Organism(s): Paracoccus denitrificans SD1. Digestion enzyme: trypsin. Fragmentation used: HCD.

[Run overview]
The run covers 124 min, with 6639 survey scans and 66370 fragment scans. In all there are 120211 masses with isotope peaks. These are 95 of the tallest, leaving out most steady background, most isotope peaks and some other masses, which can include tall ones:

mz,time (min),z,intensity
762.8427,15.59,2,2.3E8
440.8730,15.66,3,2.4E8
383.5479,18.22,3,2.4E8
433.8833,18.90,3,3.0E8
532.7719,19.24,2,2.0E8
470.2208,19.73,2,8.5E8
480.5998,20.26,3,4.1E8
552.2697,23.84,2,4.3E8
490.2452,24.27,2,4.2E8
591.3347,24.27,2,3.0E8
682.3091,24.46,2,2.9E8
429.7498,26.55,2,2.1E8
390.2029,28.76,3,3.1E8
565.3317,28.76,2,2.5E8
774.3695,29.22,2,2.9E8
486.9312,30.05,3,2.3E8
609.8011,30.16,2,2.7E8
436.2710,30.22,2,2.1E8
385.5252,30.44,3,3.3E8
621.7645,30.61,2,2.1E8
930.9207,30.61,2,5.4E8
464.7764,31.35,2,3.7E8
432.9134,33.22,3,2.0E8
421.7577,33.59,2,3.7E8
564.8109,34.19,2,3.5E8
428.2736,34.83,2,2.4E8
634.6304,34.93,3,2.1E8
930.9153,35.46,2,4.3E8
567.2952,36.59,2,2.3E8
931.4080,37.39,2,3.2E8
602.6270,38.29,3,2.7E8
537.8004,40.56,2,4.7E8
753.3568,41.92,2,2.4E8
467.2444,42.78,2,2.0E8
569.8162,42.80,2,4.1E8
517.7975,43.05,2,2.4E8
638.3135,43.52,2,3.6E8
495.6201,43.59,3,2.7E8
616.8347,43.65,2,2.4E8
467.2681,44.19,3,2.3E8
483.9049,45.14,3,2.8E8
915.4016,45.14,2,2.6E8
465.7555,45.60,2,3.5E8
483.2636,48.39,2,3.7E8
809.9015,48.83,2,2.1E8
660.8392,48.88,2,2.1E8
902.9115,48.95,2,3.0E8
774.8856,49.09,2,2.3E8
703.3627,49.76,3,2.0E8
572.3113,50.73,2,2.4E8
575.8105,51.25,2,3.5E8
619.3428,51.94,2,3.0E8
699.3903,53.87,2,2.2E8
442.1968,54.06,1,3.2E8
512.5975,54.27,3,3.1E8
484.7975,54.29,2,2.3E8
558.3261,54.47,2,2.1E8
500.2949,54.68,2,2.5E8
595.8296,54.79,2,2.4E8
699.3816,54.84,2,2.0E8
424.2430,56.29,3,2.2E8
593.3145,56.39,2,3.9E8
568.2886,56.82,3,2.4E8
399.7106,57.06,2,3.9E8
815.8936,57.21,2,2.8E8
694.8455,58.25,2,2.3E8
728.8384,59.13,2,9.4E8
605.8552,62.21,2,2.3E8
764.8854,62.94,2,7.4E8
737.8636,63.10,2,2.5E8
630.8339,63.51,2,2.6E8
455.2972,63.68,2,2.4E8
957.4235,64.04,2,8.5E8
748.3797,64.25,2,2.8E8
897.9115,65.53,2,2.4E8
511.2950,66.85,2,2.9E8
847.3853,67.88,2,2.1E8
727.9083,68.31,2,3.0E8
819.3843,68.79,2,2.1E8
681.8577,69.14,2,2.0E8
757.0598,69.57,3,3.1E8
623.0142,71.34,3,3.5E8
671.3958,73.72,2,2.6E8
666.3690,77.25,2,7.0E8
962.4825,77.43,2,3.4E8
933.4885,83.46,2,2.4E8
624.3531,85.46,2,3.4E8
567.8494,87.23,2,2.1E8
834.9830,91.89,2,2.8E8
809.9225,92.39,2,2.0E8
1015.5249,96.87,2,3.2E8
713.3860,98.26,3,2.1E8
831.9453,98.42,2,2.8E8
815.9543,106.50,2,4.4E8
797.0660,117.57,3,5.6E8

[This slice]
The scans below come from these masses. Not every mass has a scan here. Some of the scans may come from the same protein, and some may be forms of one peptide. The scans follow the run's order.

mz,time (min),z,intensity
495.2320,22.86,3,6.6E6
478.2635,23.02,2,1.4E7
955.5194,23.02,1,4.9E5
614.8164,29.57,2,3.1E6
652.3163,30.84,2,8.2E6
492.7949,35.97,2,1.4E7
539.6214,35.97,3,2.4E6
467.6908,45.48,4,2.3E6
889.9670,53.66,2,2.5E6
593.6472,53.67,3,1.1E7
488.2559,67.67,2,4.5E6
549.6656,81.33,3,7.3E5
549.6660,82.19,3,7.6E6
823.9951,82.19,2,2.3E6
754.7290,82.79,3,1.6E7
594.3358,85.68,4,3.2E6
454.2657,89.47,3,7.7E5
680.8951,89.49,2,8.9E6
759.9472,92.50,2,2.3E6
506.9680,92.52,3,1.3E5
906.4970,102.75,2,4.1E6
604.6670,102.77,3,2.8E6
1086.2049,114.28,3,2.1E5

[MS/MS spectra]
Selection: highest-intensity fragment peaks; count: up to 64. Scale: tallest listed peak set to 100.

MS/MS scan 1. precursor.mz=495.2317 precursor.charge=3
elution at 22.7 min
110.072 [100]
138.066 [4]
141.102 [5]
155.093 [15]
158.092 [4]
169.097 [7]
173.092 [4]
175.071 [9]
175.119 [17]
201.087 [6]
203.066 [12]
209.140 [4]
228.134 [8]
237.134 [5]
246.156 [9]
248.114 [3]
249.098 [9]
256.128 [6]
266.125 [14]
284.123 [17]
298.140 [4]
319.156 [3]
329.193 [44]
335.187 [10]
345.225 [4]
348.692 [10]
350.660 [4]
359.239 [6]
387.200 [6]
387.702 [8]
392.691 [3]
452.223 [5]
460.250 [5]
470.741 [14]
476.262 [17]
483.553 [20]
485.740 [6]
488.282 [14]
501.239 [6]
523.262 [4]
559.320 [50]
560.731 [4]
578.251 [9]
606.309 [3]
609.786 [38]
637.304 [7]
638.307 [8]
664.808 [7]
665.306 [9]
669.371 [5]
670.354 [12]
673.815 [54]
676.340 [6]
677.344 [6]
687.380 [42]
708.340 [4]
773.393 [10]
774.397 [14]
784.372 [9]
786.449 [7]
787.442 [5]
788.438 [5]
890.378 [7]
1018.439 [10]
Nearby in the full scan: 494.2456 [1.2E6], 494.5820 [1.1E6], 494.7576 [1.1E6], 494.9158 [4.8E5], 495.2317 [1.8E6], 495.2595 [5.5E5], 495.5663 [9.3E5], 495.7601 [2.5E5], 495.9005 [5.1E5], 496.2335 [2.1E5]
Possible peptides:
#1 HQYDRPWGDGPR: 99%
Source protein: Cobalamin biosynthesis protein CobW (Pden_2531, A1B524)
Assignments: {"110.072": "imm. H", "673.815": "y11++", "329.193": "y3+", "609.786": "y10++", "175.119": "y1+", "266.125": "b2+", "470.741": "y8++", "665.306": "y11-NH3++", "249.098": "b2-NH3+", "784.372": "y7+", "578.251": "b9++", "664.808": "y11-H2O++", "501.239": "y5+", "350.660": "b5++", "158.092": "y1-NH3+", "248.114": "b2-H2O+", "392.691": "y7++"}
Likely interfering peptide: HVNTANAPAEPGFR (3+, m/z 494.25): b2+ 237.134, b4+ 452.223, y4+ 476.262, b5+ 523.262, b6+ 637.304, y6+ 676.340, b7+ 708.340, y7+ 773.393

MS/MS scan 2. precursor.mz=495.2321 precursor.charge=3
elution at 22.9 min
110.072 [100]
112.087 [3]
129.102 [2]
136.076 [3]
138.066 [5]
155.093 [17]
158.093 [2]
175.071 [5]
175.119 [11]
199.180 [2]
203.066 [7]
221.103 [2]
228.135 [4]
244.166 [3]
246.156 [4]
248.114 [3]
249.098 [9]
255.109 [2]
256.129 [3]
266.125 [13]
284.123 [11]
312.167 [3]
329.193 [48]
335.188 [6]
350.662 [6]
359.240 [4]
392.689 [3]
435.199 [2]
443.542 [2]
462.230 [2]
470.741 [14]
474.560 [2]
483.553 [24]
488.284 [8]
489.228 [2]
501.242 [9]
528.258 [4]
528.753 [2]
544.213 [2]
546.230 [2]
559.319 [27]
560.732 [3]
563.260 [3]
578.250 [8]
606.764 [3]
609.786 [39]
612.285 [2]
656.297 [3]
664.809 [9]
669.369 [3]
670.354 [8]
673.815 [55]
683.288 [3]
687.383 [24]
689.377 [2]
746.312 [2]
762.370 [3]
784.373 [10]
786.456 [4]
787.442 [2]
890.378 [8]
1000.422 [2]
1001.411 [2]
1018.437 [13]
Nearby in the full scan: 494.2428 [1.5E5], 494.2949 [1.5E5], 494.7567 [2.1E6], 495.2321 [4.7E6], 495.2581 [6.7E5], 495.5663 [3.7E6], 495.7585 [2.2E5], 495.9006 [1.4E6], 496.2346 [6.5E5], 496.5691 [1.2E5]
Same precursor as scan 1 and at about the same time. Shared peaks include scan 1's y1+, y3+, y5+, y7+, y7++, y8++, y10++ and y11++.
Possible peptides:
#1 HQYDRPWGDGPR: 99%
Source protein: Cobalamin biosynthesis protein CobW (Pden_2531, A1B524)
Assignments: {"110.072": "imm. H", "673.815": "y11++", "329.193": "y3+", "609.786": "y10++", "470.741": "y8++", "266.125": "b2+", "175.119": "y1+", "784.373": "y7+", "249.098": "b2-NH3+", "664.809": "y11-H2O++", "501.242": "y5+", "578.250": "b9++", "350.662": "b5++", "528.258": "y9++", "392.689": "y7++", "606.764": "b10++", "136.076": "imm. Y", "312.167": "y3-NH3+", "683.288": "b5-NH3+", "248.114": "b2-H2O+", "112.087": "imm. R-NH3", "563.260": "internal QYDR", "158.093": "y1-NH3+", "489.228": "precursor-H2O+++", "544.213": "b4+", "462.230": "y8-NH3++", "435.199": "internal YDR"}
Likely interfering peptide: DSVQAEIAR (2+, m/z 494.76): b2+ 203.066, y2+ 246.156, y3+ 359.240, y4+ 488.284, y5+ 559.319, y6+ 687.383

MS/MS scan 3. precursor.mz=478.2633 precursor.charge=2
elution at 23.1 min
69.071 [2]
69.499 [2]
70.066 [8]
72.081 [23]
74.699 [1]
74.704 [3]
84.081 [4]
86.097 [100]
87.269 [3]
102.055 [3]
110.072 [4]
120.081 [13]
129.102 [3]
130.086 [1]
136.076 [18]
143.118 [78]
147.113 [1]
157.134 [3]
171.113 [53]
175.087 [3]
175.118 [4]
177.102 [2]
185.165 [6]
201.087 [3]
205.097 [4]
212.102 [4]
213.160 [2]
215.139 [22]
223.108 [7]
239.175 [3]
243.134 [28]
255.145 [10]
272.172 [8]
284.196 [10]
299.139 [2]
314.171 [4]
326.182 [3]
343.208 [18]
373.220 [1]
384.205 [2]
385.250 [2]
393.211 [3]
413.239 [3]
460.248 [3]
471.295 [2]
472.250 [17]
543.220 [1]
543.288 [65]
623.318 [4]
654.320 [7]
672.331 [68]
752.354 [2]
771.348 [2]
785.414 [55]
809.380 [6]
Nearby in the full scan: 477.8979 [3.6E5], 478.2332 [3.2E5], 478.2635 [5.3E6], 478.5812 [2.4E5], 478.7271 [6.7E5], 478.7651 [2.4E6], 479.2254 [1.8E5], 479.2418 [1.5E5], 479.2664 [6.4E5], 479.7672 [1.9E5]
Possible peptides:
#1 AVIEAEAPR: 99%
Source protein: Cobalamin biosynthesis protein CobW (Pden_2531, A1B524)
Assignments: {"86.097": "imm. L/I", "143.118": "a2+", "672.331": "y6+", "543.288": "y5+", "785.414": "y7+", "171.113": "b2+", "243.134": "internal IE", "72.081": "imm. V", "215.139": "internal IE-CO", "343.208": "y3+", "472.250": "y4+", "284.196": "b3+", "255.145": "y2-NH3+", "272.172": "y2+", "70.066": "imm. P", "654.320": "y6-H2O+", "185.165": "internal VI-CO", "175.118": "y1+", "314.171": "internal IEA", "102.055": "imm. E", "393.211": "y7++", "201.087": "internal EA", "326.182": "y3-NH3+", "413.239": "b4+", "213.160": "internal VI", "384.205": "y7-H2O++"}
Likely interfering peptide: FGEYSPTR (2+, m/z 478.73): b2+ 205.097, y3+ 373.220, y4+ 460.248, y5+ 623.318, y6+ 752.354, y7+ 809.380

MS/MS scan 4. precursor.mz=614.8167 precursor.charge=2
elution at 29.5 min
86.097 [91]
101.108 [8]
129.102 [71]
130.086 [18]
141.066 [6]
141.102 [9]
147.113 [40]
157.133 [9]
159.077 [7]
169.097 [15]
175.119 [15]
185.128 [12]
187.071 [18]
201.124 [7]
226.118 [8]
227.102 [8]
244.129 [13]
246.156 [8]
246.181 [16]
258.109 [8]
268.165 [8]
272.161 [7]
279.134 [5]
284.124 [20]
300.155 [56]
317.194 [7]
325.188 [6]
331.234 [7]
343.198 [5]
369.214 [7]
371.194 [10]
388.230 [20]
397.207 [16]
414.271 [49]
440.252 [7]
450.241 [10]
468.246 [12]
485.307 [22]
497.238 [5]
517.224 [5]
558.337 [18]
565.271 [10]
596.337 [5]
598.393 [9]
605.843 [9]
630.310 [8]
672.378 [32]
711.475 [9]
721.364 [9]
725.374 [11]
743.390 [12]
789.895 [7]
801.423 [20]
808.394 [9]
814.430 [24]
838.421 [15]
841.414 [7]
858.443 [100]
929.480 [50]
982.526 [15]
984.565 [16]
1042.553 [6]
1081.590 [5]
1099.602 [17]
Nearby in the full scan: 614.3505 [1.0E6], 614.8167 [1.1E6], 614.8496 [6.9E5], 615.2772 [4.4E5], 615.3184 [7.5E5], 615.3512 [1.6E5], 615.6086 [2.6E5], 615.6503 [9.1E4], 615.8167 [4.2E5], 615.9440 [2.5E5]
Possible peptides:
#1 ADLAGENGLAAAR: 99%
Source protein: Cobalamin biosynthesis protein CobW (Pden_2531, A1B524)
Assignments: {"858.443": "y9+", "86.097": "imm. L/I", "300.155": "b3+", "929.480": "y10+", "672.378": "y7+", "388.230": "y4+", "801.423": "y8+", "558.337": "y6+", "187.071": "b2+", "175.119": "y1+", "185.128": "internal LA", "371.194": "b4+", "157.133": "internal LA-CO", "246.156": "y2+", "258.109": "internal AGE", "317.194": "y3+", "272.161": "a3+", "159.077": "a2+", "343.198": "a4+"}
Likely interfering peptide: KDSGELIAPAVK (2+, m/z 614.35): y1+ 147.113, b2+ 244.129, y2+ 246.181, y4+ 414.271, y5+ 485.307, b5+ 517.224, y6+ 598.393, b6+ 630.310, y7+ 711.475, b7+ 743.390, b8+ 814.430, b10+ 982.526, b11+ 1081.590, y11+ 1099.602

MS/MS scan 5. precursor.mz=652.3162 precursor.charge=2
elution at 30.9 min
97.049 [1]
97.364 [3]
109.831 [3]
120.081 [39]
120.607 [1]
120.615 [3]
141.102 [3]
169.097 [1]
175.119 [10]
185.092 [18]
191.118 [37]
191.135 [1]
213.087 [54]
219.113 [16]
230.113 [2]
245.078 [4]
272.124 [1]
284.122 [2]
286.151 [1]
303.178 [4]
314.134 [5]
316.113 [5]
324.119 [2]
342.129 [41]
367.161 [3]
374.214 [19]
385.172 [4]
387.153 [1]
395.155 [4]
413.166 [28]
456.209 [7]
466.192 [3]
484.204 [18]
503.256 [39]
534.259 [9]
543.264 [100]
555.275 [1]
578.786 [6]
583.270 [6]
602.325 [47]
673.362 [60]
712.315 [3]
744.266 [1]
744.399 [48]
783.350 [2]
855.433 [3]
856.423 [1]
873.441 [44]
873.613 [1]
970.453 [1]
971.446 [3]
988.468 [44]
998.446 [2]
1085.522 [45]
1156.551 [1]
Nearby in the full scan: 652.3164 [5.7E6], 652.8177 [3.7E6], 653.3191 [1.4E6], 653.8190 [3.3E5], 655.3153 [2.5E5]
Possible peptides:
#1 FAPDEAAVEAQR: 99%
Source protein: Cobalamin biosynthesis protein CobW (Pden_2531, A1B524)
Assignments: {"543.264": "y10++", "673.362": "y6+", "213.087": "internal PD", "744.399": "y7+", "602.325": "y5+", "1085.522": "y10+", "873.441": "y8+", "988.468": "y9+", "342.129": "internal PDE", "503.256": "y4+", "120.081": "imm. F", "191.118": "a2+", "413.166": "internal APDE", "374.214": "y3+", "484.204": "internal PDEAA", "185.092": "internal PD-CO", "219.113": "b2+", "175.119": "y1+", "534.259": "y10-H2O++", "578.786": "y11++", "583.270": "internal PDEAAV", "316.113": "internal DEA", "303.178": "y2+", "245.078": "internal DE", "855.433": "y8-H2O+", "141.102": "internal AP-CO", "971.446": "y9-NH3+", "284.122": "internal APD", "324.119": "internal PDE-H2O", "387.153": "internal DEAA", "970.453": "y9-H2O+", "1156.551": "y11+", "272.124": "internal EAA", "286.151": "y2-NH3+", "169.097": "internal AP", "856.423": "y8-NH3+"}

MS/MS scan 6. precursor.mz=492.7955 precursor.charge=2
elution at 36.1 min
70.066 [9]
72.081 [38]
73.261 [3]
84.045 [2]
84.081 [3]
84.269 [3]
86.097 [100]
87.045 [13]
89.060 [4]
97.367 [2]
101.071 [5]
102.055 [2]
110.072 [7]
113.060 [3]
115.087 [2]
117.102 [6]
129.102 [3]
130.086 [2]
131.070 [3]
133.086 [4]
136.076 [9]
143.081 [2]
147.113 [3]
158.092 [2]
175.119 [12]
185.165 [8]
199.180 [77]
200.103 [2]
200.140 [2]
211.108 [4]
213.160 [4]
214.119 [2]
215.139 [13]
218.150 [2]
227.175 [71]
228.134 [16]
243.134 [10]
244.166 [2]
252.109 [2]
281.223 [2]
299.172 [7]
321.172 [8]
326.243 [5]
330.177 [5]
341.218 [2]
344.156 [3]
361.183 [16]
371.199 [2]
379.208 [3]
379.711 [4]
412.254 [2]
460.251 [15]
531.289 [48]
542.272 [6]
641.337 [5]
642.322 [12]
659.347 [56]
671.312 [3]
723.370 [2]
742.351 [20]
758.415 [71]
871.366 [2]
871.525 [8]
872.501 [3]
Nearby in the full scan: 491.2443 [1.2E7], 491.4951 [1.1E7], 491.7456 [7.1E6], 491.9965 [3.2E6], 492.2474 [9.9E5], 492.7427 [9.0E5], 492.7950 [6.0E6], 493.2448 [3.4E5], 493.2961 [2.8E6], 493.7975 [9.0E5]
Possible peptides:
#1 LLVQAVGER: 99%
Source protein: Cobalamin biosynthesis protein CobW (Pden_2531, A1B524)
Assignments: {"86.097": "imm. L/I", "199.180": "a2+", "758.415": "y7+", "227.175": "b2+", "659.347": "y6+", "531.289": "y5+", "72.081": "imm. V", "228.134": "internal VQ", "361.183": "y3+", "460.251": "y4+", "642.322": "y6-NH3+", "175.119": "y1+", "321.172": "y6-H2O++", "185.165": "internal LV-CO", "299.172": "internal VQA", "330.177": "y6++", "101.071": "imm. Q", "326.243": "b3+", "641.337": "y6-H2O+", "379.711": "y7++", "213.160": "internal LV", "344.156": "y3-NH3+", "341.218": "internal LVQ", "102.055": "imm. E", "84.045": "imm. E-H2O", "200.103": "internal QA", "412.254": "internal LVQA", "371.199": "y7-NH3++", "158.092": "y1-NH3+", "200.140": "internal VQ-CO"}

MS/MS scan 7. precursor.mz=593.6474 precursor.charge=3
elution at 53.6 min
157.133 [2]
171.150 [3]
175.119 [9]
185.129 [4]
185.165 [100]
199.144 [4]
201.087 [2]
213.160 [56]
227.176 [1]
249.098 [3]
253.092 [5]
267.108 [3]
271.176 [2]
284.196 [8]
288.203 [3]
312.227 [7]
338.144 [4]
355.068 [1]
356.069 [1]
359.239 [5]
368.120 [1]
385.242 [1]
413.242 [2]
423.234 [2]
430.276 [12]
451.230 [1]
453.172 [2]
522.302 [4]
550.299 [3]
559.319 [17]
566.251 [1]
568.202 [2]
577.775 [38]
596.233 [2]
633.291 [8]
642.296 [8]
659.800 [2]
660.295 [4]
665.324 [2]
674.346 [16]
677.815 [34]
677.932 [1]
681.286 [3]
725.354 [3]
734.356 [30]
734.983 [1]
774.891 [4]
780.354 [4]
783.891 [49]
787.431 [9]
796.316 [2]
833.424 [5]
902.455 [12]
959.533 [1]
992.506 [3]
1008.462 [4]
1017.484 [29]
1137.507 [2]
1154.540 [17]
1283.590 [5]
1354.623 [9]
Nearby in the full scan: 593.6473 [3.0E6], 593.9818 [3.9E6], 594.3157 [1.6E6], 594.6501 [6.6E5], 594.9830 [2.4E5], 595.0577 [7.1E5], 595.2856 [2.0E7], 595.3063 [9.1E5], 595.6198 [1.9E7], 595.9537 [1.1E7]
Possible peptides:
#1 LVVIAEHDDIDEAAIR: 99%
Source protein: Cobalamin biosynthesis protein CobW (Pden_2531, A1B524)
Assignments: {"185.165": "a2+", "213.160": "b2+", "783.891": "y14++", "577.775": "y10++", "677.815": "y12++", "734.356": "y13++", "1017.484": "y9+", "559.319": "y5+", "1154.540": "y10+", "674.346": "y6+", "902.455": "y8+", "430.276": "y4+", "1354.623": "y12+", "175.119": "y1+", "787.431": "y7+", "642.296": "y11++", "633.291": "y11-H2O++", "284.196": "internal VIA", "312.227": "b3+", "833.424": "y15++", "253.092": "internal HD", "1283.590": "y11+", "359.239": "y3+", "199.144": "internal VV", "338.144": "internal AEH", "774.891": "y14-H2O++", "185.129": "internal IA", "992.506": "b9+", "288.203": "y2+", "267.108": "internal EH", "171.150": "internal VV-CO", "249.098": "internal EH-H2O", "725.354": "y13-H2O++", "413.242": "internal VIAE", "271.176": "y2-NH3+", "157.133": "internal IA-CO", "1137.507": "y10-NH3+", "453.172": "internal AEHD", "201.087": "internal AE", "368.120": "internal HDD", "451.230": "internal IAEH"}

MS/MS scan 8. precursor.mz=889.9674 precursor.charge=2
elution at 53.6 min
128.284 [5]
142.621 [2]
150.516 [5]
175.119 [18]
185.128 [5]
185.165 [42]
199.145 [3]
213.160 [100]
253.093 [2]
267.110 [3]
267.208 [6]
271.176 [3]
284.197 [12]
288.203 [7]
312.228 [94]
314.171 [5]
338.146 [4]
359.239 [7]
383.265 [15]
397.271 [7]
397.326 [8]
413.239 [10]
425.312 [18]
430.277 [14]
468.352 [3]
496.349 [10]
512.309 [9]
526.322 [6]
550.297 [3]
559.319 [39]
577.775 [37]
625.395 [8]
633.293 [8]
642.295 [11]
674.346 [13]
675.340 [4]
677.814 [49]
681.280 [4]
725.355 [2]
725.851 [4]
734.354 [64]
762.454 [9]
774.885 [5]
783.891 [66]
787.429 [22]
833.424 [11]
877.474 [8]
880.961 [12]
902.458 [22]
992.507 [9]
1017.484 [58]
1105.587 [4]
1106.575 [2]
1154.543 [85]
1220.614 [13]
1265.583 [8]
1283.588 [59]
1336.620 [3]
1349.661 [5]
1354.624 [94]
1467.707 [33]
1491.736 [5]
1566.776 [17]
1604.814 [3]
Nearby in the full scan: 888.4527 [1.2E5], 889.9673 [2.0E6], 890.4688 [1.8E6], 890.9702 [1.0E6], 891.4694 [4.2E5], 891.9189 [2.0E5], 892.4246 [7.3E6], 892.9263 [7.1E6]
The same neutral mass as scan 7, in a different charge state and at about the same time. Shared peaks include scan 7's y10++, y11+, y11++, y12+, y12++, y13++, y14++ and y15++.
Possible peptides:
#1 LVVIAEHDDIDEAAIR: 99%
Source protein: Cobalamin biosynthesis protein CobW (Pden_2531, A1B524)
Assignments: {"213.160": "b2+", "312.228": "b3+", "1354.624": "y12+", "1154.543": "y10+", "783.891": "y14++", "734.354": "y13++", "1283.588": "y11+", "1017.484": "y9+", "677.814": "y12++", "185.165": "a2+", "559.319": "y5+", "577.775": "y10++", "1467.707": "y13+", "787.429": "y7+", "902.458": "y8+", "175.119": "y1+", "425.312": "b4+", "1566.776": "y14+", "383.265": "internal VVIA", "430.277": "y4+", "1220.614": "b11+", "674.346": "y6+", "880.961": "precursor-H2O++", "284.197": "internal VIA", "833.424": "y15++", "642.295": "y11++", "496.349": "b5+", "413.239": "internal VIAE", "762.454": "b7+", "992.507": "b9+", "1265.583": "y11-H2O+", "877.474": "b8+", "625.395": "b6+", "633.293": "y11-H2O++", "288.203": "y2+", "359.239": "y3+", "1491.736": "b14+", "774.885": "y14-H2O++", "314.171": "internal IAE", "1349.661": "b12+", "185.128": "internal IA", "725.851": "y13-NH3++", "1105.587": "b10+", "338.146": "internal AEH", "1604.814": "b15+", "199.145": "internal VV", "271.176": "y2-NH3+", "1336.620": "y12-H2O+", "468.352": "a5+", "267.110": "internal EH", "725.355": "y13-H2O++", "253.093": "internal HD"}

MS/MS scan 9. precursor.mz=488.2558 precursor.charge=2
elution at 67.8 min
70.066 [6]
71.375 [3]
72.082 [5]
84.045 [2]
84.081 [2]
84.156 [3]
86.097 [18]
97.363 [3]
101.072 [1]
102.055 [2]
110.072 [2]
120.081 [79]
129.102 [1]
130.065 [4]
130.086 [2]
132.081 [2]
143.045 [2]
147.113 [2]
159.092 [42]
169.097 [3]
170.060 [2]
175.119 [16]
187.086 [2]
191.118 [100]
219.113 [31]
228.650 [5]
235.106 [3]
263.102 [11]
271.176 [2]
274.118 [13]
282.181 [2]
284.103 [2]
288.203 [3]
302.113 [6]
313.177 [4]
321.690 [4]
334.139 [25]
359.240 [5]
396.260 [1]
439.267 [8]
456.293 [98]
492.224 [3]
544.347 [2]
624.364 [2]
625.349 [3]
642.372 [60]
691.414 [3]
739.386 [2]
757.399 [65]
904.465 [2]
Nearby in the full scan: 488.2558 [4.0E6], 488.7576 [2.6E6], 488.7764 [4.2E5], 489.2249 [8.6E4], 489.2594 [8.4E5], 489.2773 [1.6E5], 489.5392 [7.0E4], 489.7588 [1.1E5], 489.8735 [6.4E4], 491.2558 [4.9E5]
Possible peptides:
#1 AFDWPAIR: 99%
Source protein: Cobalamin biosynthesis protein CobW (Pden_2531, A1B524)
Assignments: {"191.118": "a2+", "456.293": "y4+", "120.081": "imm. F", "757.399": "y6+", "642.372": "y5+", "159.092": "imm. W", "219.113": "b2+", "334.139": "b3+", "86.097": "imm. L/I", "175.119": "y1+", "274.118": "internal DW-CO", "263.102": "internal FD", "439.267": "y4-NH3+", "70.066": "imm. P", "302.113": "internal DW", "359.240": "y3+", "228.650": "y4++", "313.177": "y5-NH3++", "321.690": "y5++", "235.106": "internal FD-CO", "169.097": "internal PA", "288.203": "y2+", "625.349": "y5-NH3+", "904.465": "y7+", "282.181": "internal PAI", "271.176": "y2-NH3+", "739.386": "y6-H2O+"}

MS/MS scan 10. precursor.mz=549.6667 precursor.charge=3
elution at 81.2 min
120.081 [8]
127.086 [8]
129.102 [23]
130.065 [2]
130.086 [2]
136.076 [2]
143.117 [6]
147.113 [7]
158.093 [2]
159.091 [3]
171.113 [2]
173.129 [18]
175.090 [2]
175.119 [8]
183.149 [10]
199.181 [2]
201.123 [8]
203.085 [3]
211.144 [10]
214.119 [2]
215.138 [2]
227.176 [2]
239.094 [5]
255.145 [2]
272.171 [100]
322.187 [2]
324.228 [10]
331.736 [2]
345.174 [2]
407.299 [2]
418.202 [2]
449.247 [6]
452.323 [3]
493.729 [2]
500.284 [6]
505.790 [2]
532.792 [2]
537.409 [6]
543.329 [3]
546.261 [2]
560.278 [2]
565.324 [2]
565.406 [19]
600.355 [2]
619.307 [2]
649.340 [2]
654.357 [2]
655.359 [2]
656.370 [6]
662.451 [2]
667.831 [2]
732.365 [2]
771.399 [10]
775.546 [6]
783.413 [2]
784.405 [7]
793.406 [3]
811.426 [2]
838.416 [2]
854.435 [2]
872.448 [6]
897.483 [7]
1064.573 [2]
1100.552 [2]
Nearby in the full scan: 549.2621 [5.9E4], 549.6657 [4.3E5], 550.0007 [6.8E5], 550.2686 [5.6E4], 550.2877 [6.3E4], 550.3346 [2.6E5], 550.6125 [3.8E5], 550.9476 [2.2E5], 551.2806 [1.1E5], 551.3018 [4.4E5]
Possible peptides:
#1 KLPILPLTDGVIDPR: 99%
Source protein: Cobalamin biosynthesis protein CobW (Pden_2531, A1B524)
Assignments: {"272.171": "y2+", "565.406": "b5+", "771.399": "y7+", "211.144": "internal LP", "324.228": "internal LPI", "183.149": "internal LP-CO", "175.119": "y1+", "537.409": "a5+", "775.546": "b7+", "500.284": "y4+", "656.370": "y6+", "872.448": "y8+", "452.323": "b4+", "255.145": "y2-NH3+", "532.792": "y10-H2O++", "854.435": "y8-H2O+", "227.176": "internal IL", "158.093": "y1-NH3+", "1064.573": "y10-H2O+", "662.451": "b6+", "331.736": "b6++", "199.181": "internal IL-CO", "215.138": "internal LT"}

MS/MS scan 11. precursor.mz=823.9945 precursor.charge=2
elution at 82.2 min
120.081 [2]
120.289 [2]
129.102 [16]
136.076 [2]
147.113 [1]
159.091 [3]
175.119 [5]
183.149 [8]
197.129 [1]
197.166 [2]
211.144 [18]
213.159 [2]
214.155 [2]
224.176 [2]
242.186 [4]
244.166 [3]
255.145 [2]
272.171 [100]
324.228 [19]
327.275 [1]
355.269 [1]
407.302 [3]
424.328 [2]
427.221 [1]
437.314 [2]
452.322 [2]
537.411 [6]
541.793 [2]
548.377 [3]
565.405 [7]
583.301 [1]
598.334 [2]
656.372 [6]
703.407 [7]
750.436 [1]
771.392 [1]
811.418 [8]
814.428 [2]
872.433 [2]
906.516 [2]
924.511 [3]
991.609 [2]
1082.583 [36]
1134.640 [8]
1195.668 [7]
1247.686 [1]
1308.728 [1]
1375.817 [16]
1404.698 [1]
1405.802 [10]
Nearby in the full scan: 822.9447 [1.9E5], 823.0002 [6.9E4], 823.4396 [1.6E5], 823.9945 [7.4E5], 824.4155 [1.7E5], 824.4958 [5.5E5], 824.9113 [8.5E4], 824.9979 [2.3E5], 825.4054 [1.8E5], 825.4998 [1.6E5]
Same neutral mass as scan 10, at another charge. Shared peaks include that scan's b4+, b5+, y1+, y2+, y6+, y7+ and y8+.
Possible peptides:
#1 KLPILPLTDGVIDPR: 99%
Source protein: Cobalamin biosynthesis protein CobW (Pden_2531, A1B524)
Assignments: {"272.171": "y2+", "1082.583": "y10+", "324.228": "internal LPI", "211.144": "internal LP", "1375.817": "b13+", "1405.802": "y13+", "183.149": "internal LP-CO", "703.407": "y13++", "1195.668": "y11+", "565.405": "b5+", "537.411": "a5+", "656.372": "y6+", "175.119": "y1+", "242.186": "b2+", "548.377": "b5-NH3+", "437.314": "internal LPIL", "541.793": "y10++", "452.322": "b4+", "424.328": "a4+", "255.145": "y2-NH3+", "872.433": "y8+", "598.334": "y11++", "213.159": "internal VI", "991.609": "b9+", "224.176": "b2-H2O+", "771.392": "y7+", "427.221": "internal PLTD"}

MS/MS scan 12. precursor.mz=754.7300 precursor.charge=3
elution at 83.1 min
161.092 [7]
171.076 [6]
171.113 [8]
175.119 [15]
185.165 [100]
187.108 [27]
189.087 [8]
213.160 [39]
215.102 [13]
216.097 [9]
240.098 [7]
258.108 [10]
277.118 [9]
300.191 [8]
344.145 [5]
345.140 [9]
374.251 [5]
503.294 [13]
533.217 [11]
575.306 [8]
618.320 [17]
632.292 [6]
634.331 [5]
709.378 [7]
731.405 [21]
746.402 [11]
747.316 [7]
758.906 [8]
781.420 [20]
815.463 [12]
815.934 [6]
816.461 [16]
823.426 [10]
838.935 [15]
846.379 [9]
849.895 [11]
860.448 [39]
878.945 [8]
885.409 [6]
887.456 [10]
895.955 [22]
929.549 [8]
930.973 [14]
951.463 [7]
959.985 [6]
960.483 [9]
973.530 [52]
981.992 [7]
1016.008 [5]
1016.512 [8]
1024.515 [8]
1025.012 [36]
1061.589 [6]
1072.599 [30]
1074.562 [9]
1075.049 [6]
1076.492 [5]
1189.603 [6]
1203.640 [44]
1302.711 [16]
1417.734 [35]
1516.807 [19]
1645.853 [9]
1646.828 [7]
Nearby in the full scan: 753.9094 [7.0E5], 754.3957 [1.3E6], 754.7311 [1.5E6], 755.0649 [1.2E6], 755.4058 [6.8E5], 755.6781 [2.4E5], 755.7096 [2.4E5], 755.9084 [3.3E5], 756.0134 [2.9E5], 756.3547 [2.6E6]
Possible peptides: no reliable match
Several fragments fit a peptide of similar m/z: IVSTSQEVDVMVLEIDEAKR (3+, m/z 754.39): y1+ 175.119, b2+ 213.160, b3+ 300.191, y3+ 374.251, y4+ 503.294, y5+ 618.320, y6+ 731.405, y7+ 860.448, y8+ 973.530, y9+ 1072.599, y10+ 1203.640, y11+ 1302.711, y12+ 1417.734, y13+ 1516.807, y14+ 1645.853

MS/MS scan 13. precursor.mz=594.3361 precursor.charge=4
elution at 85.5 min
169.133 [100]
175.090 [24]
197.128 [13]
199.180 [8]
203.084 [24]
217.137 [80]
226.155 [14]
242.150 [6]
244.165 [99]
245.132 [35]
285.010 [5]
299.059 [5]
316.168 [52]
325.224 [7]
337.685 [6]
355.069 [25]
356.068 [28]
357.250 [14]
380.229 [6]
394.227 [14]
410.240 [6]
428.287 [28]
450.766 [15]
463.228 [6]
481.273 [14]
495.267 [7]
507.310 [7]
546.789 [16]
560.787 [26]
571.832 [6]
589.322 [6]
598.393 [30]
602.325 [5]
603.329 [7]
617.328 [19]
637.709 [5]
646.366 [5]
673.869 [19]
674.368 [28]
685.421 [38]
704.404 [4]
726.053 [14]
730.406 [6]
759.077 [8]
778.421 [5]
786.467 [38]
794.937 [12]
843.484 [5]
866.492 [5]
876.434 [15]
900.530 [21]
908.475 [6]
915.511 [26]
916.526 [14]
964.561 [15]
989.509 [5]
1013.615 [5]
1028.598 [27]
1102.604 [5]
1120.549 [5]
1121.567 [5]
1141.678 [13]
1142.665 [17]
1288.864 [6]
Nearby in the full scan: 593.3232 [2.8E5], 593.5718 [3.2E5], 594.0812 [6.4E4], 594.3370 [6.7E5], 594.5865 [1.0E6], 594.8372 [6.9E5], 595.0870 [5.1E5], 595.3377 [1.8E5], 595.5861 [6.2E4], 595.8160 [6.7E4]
Possible peptides:
#1 LMAMPVKPDHILIETSGLALPK: 99%
Source protein: Cobalamin biosynthesis protein CobW (Pden_2531, A1B524)
Assignments: {"169.133": "internal PV-CO", "244.165": "y2+", "217.137": "a2+", "316.168": "b3+", "786.467": "y8+", "685.421": "y7+", "245.132": "b2+", "598.393": "y6+", "428.287": "y4+", "674.368": "b12++ M+1", "1028.598": "y10+", "915.511": "y9+", "560.787": "b10++", "175.090": "internal MA-CO", "203.084": "internal MA", "673.869": "b12++", "617.328": "b11++", "964.561": "y18++", "226.155": "y2-H2O+", "357.250": "y3+", "197.128": "internal PV", "1141.678": "y11+", "794.937": "b14++", "325.224": "internal PVK", "730.406": "b13++", "242.150": "internal GLA", "908.475": "b17-H2O++", "463.228": "internal PDHI", "1120.549": "b10+", "866.492": "y16++"}

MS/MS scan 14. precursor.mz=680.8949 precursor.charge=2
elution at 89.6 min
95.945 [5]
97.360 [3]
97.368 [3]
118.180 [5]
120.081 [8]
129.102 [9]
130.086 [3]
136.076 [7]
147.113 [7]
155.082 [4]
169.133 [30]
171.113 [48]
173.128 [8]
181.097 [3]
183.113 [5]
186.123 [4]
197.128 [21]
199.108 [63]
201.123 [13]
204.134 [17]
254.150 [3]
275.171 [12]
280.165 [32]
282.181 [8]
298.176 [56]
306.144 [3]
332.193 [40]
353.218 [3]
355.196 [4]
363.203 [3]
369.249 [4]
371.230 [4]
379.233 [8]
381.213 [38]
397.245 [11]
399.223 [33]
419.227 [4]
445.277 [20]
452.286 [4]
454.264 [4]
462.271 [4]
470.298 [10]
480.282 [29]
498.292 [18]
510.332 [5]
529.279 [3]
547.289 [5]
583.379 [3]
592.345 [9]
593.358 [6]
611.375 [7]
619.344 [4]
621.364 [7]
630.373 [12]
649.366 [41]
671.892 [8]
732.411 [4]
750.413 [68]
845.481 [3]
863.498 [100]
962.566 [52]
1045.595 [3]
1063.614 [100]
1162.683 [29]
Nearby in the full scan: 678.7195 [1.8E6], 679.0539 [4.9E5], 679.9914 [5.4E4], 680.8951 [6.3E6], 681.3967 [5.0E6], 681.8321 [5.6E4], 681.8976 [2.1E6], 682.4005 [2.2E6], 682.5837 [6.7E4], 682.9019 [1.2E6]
Possible peptides:
#1 TPVTVITGFLGAGK: 99%
Source protein: Cobalamin biosynthesis protein CobW (Pden_2531, A1B524)
Assignments: {"863.498": "y9+", "1063.614": "y11+", "750.413": "y8+", "199.108": "b2+", "298.176": "b3+", "962.566": "y10+", "171.113": "a2+", "649.366": "y7+", "332.193": "y4+", "381.213": "b4-H2O+", "399.223": "b4+", "280.165": "b3-H2O+", "169.133": "internal PV-CO", "480.282": "b5-H2O+", "1162.683": "y12+", "197.128": "internal PV", "445.277": "y5+", "498.292": "b5+", "204.134": "y2+", "201.123": "internal VT", "630.373": "y13++", "275.171": "y3+", "397.245": "internal PVTV", "470.298": "a5+", "592.345": "y6+", "129.102": "y1-H2O+", "120.081": "imm. F", "173.128": "internal VT-CO", "671.892": "precursor-H2O++", "621.364": "y13-H2O++", "611.375": "b6+", "147.113": "y1+", "510.332": "internal PVTVI", "183.113": "internal VT-H2O", "371.230": "a4+", "419.227": "internal ITGF", "186.123": "y2-H2O+", "845.481": "y9-H2O+", "583.379": "a6+", "1045.595": "y11-H2O+", "130.086": "y1-NH3+", "306.144": "internal TGF", "181.097": "b2-H2O+"}

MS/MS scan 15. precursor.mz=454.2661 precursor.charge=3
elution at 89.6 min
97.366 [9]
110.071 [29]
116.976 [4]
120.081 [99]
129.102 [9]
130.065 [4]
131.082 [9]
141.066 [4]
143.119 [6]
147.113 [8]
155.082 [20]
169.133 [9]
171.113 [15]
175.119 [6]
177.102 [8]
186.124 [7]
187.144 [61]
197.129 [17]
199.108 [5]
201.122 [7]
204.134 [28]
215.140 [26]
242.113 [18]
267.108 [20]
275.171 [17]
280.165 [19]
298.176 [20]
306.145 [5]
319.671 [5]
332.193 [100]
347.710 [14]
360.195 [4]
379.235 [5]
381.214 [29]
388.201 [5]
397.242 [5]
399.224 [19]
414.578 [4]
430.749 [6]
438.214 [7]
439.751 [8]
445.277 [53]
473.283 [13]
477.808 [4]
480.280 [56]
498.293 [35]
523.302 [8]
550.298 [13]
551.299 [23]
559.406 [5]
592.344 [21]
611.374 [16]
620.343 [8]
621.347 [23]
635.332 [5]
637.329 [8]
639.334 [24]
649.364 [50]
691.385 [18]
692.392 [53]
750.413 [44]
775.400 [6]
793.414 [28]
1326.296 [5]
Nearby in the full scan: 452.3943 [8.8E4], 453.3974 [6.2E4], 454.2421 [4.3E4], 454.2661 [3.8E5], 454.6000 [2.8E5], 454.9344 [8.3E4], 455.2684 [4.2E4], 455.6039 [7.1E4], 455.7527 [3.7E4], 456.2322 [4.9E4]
The same neutral mass as scan 14, at another charge and at about the same time. Shared peaks include that scan's y1+, y2+, y3+, y4+, y5+, y6+, y7+ and y8+.
Possible peptides:
#1 TPVTVITGFLGAGK: 99%
Source protein: Cobalamin biosynthesis protein CobW (Pden_2531, A1B524)
Assignments: {"332.193": "y4+", "120.081": "imm. F", "187.144": "internal IT-CO", "480.280": "b5-H2O+", "445.277": "y5+", "649.364": "y7+", "750.413": "y8+", "498.293": "b5+", "381.214": "b4-H2O+", "204.134": "y2+", "215.140": "internal IT", "592.344": "y6+", "298.176": "b3+", "280.165": "b3-H2O+", "399.224": "b4+", "197.129": "internal PV", "275.171": "y3+", "611.374": "b6+", "171.113": "a2+", "169.133": "internal PV-CO", "129.102": "y1-H2O+", "523.302": "y11-H2O++", "147.113": "y1+", "186.124": "y2-H2O+", "201.122": "internal VT", "397.242": "internal PVTV", "306.145": "internal TGF", "199.108": "b2+"}

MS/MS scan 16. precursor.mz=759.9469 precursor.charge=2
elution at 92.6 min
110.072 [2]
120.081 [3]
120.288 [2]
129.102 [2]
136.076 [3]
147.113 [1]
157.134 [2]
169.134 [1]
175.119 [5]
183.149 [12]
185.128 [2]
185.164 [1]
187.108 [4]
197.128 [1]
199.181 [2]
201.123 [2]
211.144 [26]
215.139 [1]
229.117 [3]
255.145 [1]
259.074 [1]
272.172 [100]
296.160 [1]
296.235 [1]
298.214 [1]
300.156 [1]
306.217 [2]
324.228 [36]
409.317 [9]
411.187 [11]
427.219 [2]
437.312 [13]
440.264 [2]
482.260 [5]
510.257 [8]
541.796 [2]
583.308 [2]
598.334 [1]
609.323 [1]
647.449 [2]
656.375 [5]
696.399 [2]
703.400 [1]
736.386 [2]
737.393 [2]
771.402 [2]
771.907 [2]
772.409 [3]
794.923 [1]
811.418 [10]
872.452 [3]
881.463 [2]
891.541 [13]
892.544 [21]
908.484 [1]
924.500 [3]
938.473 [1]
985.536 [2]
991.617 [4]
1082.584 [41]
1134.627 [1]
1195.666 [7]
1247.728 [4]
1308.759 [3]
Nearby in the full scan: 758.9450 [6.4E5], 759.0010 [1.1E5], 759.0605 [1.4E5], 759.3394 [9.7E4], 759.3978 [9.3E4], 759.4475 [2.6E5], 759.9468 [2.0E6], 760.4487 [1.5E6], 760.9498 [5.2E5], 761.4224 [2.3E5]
Against scan 11, the neutral mass is about 128.10 Da lighter. Shared peaks include scan 11's y6+, y7+, y8+, y10+, y10++, y11+, y11++ and y13++. Moved by the same mass: scan 11's b4+ to 324.228 (b3+ here), b5+ to 437.312 (b4+ here), b13+ to 1247.728 (b12+ here).
Possible peptides:
#1 LPILPLTDGVIDPR: 99%
Source protein: Cobalamin biosynthesis protein CobW (Pden_2531, A1B524)
Assignments: {"272.172": "y2+", "1082.584": "y10+", "324.228": "b3+", "211.144": "b2+", "437.312": "b4+", "183.149": "a2+", "409.317": "a4+", "1195.666": "y11+", "175.119": "y1+", "656.375": "y6+", "1247.728": "b12+", "1308.759": "y12+", "872.452": "y8+", "229.117": "internal ID", "985.536": "y9+", "306.217": "b3-H2O+", "541.796": "y10++", "427.219": "internal PLTD", "201.123": "internal ID-CO", "647.449": "b6+", "583.308": "internal PLTDGV", "771.402": "y7+", "703.400": "y13++", "255.145": "y2-NH3+", "197.128": "internal LT-H2O", "598.334": "y11++", "296.235": "a3+", "215.139": "internal LT"}

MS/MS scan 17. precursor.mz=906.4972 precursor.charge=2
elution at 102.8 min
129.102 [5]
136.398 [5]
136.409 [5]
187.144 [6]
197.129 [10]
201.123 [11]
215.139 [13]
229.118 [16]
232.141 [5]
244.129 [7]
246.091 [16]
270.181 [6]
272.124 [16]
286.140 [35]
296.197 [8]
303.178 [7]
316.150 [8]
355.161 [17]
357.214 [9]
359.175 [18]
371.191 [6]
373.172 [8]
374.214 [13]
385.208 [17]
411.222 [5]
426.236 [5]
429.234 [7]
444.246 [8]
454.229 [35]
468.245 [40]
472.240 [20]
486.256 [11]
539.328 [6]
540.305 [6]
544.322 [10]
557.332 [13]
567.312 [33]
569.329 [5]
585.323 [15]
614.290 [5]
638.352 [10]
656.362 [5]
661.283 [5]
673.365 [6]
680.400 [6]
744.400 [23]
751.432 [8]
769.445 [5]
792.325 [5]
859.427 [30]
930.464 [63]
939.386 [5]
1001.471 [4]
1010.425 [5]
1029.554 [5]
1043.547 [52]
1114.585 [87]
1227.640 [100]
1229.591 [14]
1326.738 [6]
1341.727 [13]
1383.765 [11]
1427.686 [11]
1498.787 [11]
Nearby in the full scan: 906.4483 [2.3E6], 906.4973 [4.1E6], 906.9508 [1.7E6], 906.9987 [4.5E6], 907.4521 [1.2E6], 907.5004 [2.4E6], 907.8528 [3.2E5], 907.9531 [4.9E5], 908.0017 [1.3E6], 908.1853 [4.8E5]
Possible peptides:
#1 ITVDGVIALADAEAVAAGR: 99%
Source protein: Cobalamin biosynthesis protein CobW (Pden_2531, A1B524)
Assignments: {"1114.585": "y12+", "930.464": "y10+", "1043.547": "y11+", "468.245": "b5-H2O+", "567.312": "b6-H2O+", "859.427": "y9+", "744.400": "y8+", "272.124": "internal VDG", "585.323": "b6+", "215.139": "b2+", "374.214": "y4+", "557.332": "a6+", "201.123": "internal TV", "1498.787": "y16+", "1383.765": "y15+", "486.256": "b5+", "544.322": "y6+", "197.129": "b2-H2O+", "296.197": "b3-H2O+", "373.172": "internal TVDG", "316.150": "internal TVD", "751.432": "b8-H2O+", "303.178": "y3+", "429.234": "b4+", "1326.738": "y14+", "371.191": "internal VDGV", "270.181": "internal GVI", "673.365": "y7+", "680.400": "b7-H2O+", "187.144": "a2+", "411.222": "b4-H2O+", "232.141": "y2+", "769.445": "b8+"}
Likely interfering peptide: DLGVSIPEYAAEMFAAK (2+, m/z 906.45): b2+ 229.118, b3+ 286.140, b4+ 385.208, b5+ 472.240, y9+ 1001.471, y13+ 1427.686

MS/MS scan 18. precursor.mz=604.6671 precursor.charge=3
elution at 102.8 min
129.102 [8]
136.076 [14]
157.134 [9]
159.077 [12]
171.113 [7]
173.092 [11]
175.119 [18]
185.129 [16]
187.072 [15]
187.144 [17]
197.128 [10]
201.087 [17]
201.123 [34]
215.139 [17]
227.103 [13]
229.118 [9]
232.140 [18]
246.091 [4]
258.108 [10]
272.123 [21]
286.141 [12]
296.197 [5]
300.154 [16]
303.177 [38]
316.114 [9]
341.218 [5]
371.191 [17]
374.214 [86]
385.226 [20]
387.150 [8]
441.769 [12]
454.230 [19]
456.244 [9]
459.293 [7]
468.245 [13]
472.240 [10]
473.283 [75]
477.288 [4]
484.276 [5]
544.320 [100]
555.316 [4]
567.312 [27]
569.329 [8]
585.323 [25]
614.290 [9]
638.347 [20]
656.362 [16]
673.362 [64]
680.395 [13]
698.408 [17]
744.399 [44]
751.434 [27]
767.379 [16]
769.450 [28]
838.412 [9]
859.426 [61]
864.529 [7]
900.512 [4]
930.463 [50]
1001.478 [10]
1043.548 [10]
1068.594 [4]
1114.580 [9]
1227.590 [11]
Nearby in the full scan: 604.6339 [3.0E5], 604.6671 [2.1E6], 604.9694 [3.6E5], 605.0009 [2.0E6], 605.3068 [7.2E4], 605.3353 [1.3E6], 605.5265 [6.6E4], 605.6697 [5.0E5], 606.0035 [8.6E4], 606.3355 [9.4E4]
The same neutral mass as scan 17, in a different charge state and at about the same time. Shared peaks include that scan's y4+, y6+, y7+, y8+, y9+, y10+, y11+ and y12+.
Possible peptides:
#1 ITVDGVIALADAEAVAAGR: 99%
Source protein: Cobalamin biosynthesis protein CobW (Pden_2531, A1B524)
Assignments: {"544.320": "y6+", "374.214": "y4+", "473.283": "y5+", "673.362": "y7+", "859.426": "y9+", "930.463": "y10+", "744.399": "y8+", "303.177": "y3+", "201.123": "internal TV", "769.450": "b8+", "751.434": "b8-H2O+", "567.312": "b6-H2O+", "585.323": "b6+", "272.123": "internal VDG", "175.119": "y1+", "232.140": "y2+", "215.139": "b2+", "698.408": "b7+", "201.087": "internal AE", "371.191": "internal VDGV", "187.144": "a2+", "300.154": "internal LAD", "185.129": "internal IA", "187.072": "internal AD", "680.395": "b7-H2O+", "468.245": "b5-H2O+", "159.077": "internal AD-CO", "173.092": "internal AE-CO", "1043.548": "y11+", "258.108": "internal ADA", "197.128": "b2-H2O+", "157.134": "internal IA-CO", "1114.580": "y12+", "316.114": "internal DAE", "387.150": "internal ADAE", "171.113": "internal AV", "296.197": "b3-H2O+", "341.218": "internal GVIA", "1068.594": "b11+"}

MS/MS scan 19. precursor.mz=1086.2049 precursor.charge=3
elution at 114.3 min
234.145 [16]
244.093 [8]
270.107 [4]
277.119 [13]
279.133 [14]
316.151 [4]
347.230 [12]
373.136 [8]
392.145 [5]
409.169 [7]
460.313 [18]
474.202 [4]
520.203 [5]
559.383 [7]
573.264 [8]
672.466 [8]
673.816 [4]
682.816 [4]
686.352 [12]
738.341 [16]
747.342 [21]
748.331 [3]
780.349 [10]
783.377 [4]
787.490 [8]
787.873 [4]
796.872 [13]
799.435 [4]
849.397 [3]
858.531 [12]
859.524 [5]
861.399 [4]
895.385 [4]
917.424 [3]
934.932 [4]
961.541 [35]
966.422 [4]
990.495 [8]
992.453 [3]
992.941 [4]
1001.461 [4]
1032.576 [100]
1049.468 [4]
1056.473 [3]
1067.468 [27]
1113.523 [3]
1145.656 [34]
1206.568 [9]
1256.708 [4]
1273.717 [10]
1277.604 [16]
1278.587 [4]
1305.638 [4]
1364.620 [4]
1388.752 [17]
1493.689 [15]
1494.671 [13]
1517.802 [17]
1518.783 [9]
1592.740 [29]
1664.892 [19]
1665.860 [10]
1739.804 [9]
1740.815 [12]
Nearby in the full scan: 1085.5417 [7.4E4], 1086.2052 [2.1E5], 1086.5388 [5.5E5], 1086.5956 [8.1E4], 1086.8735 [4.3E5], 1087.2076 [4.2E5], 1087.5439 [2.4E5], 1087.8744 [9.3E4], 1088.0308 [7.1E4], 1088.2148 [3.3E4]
Possible peptides:
#1 ATDPSLDHETPLSEVFEDQIACADIVLLSK: 90%
Source protein: Cobalamin biosynthesis protein CobW (Pden_2531, A1B524)
Assignments: {"1032.576": "y10+", "961.541": "y9+", "1145.656": "y11+", "1592.740": "b15+", "1067.468": "b10+", "747.342": "b14++", "460.313": "y4+", "1388.752": "y13+", "1517.802": "y14+", "234.145": "y2+", "1277.604": "b12+", "738.341": "b14-H2O++", "1493.689": "b14+", "277.119": "internal FE", "796.872": "b15++", "347.230": "y3+", "858.531": "y8+", "1740.815": "b16+ M+1", "686.352": "y13-NH3++", "1273.717": "y12+", "1739.804": "b16+", "990.495": "y18++", "787.490": "y7+", "672.466": "y6+", "244.093": "internal DQ", "373.136": "internal EDQ", "559.383": "y5+", "520.203": "internal FEDQ", "392.145": "internal FED", "1049.468": "b10-H2O+", "316.151": "internal SLD", "682.816": "b13++", "966.422": "b9+", "1256.708": "y12-NH3+", "270.107": "b3-H2O+", "673.816": "b13-H2O++", "861.399": "b16-H2O++", "1364.620": "b13+", "934.932": "b17++", "787.873": "b15-H2O++", "992.453": "b18++", "1056.473": "b19++"}

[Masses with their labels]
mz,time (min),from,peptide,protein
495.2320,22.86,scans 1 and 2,HQYDRPWGDGPR,Cobalamin biosynthesis protein CobW (A1B524)
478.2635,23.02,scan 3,AVIEAEAPR,Cobalamin biosynthesis protein CobW (A1B524)
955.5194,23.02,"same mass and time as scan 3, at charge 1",AVIEAEAPR,Cobalamin biosynthesis protein CobW (A1B524)
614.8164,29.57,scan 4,ADLAGENGLAAAR,Cobalamin biosynthesis protein CobW (A1B524)
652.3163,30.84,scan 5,FAPDEAAVEAQR,Cobalamin biosynthesis protein CobW (A1B524)
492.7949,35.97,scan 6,LLVQAVGER,Cobalamin biosynthesis protein CobW (A1B524)
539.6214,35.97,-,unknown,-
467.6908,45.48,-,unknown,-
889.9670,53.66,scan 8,LVVIAEHDDIDEAAIR,Cobalamin biosynthesis protein CobW (A1B524)
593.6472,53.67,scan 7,LVVIAEHDDIDEAAIR,Cobalamin biosynthesis protein CobW (A1B524)
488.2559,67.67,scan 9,AFDWPAIR,Cobalamin biosynthesis protein CobW (A1B524)
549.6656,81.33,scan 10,KLPILPLTDGVIDPR,Cobalamin biosynthesis protein CobW (A1B524)
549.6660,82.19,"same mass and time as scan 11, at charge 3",KLPILPLTDGVIDPR,Cobalamin biosynthesis protein CobW (A1B524)
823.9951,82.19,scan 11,KLPILPLTDGVIDPR,Cobalamin biosynthesis protein CobW (A1B524)
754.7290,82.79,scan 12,unknown,-
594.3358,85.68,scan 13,LMAMPVKPDHILIETSGLALPK,Cobalamin biosynthesis protein CobW (A1B524)
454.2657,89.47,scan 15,TPVTVITGFLGAGK,Cobalamin biosynthesis protein CobW (A1B524)
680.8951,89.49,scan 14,TPVTVITGFLGAGK,Cobalamin biosynthesis protein CobW (A1B524)
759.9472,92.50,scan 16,LPILPLTDGVIDPR,Cobalamin biosynthesis protein CobW (A1B524)
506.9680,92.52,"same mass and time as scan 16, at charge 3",LPILPLTDGVIDPR,Cobalamin biosynthesis protein CobW (A1B524)
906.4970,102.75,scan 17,ITVDGVIALADAEAVAAGR,Cobalamin biosynthesis protein CobW (A1B524)
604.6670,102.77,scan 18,ITVDGVIALADAEAVAAGR,Cobalamin biosynthesis protein CobW (A1B524)
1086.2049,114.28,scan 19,ATDPSLDHETPLSEVFEDQIACADIVLLSK,Cobalamin biosynthesis protein CobW (A1B524)

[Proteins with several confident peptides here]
- Scans 1, 2, 3, 4, 5, 6, 7, 8, 9, 10, 11, 13, 14, 15, 16, 17, 18 and 19: 13 peptides of Cobalamin biosynthesis protein CobW (Pden_2531, A1B524). These scans cover residues 7-20, 89-110, 115-122, 125-222, 298-306, 309-320 and 324-339 of its 344 residues.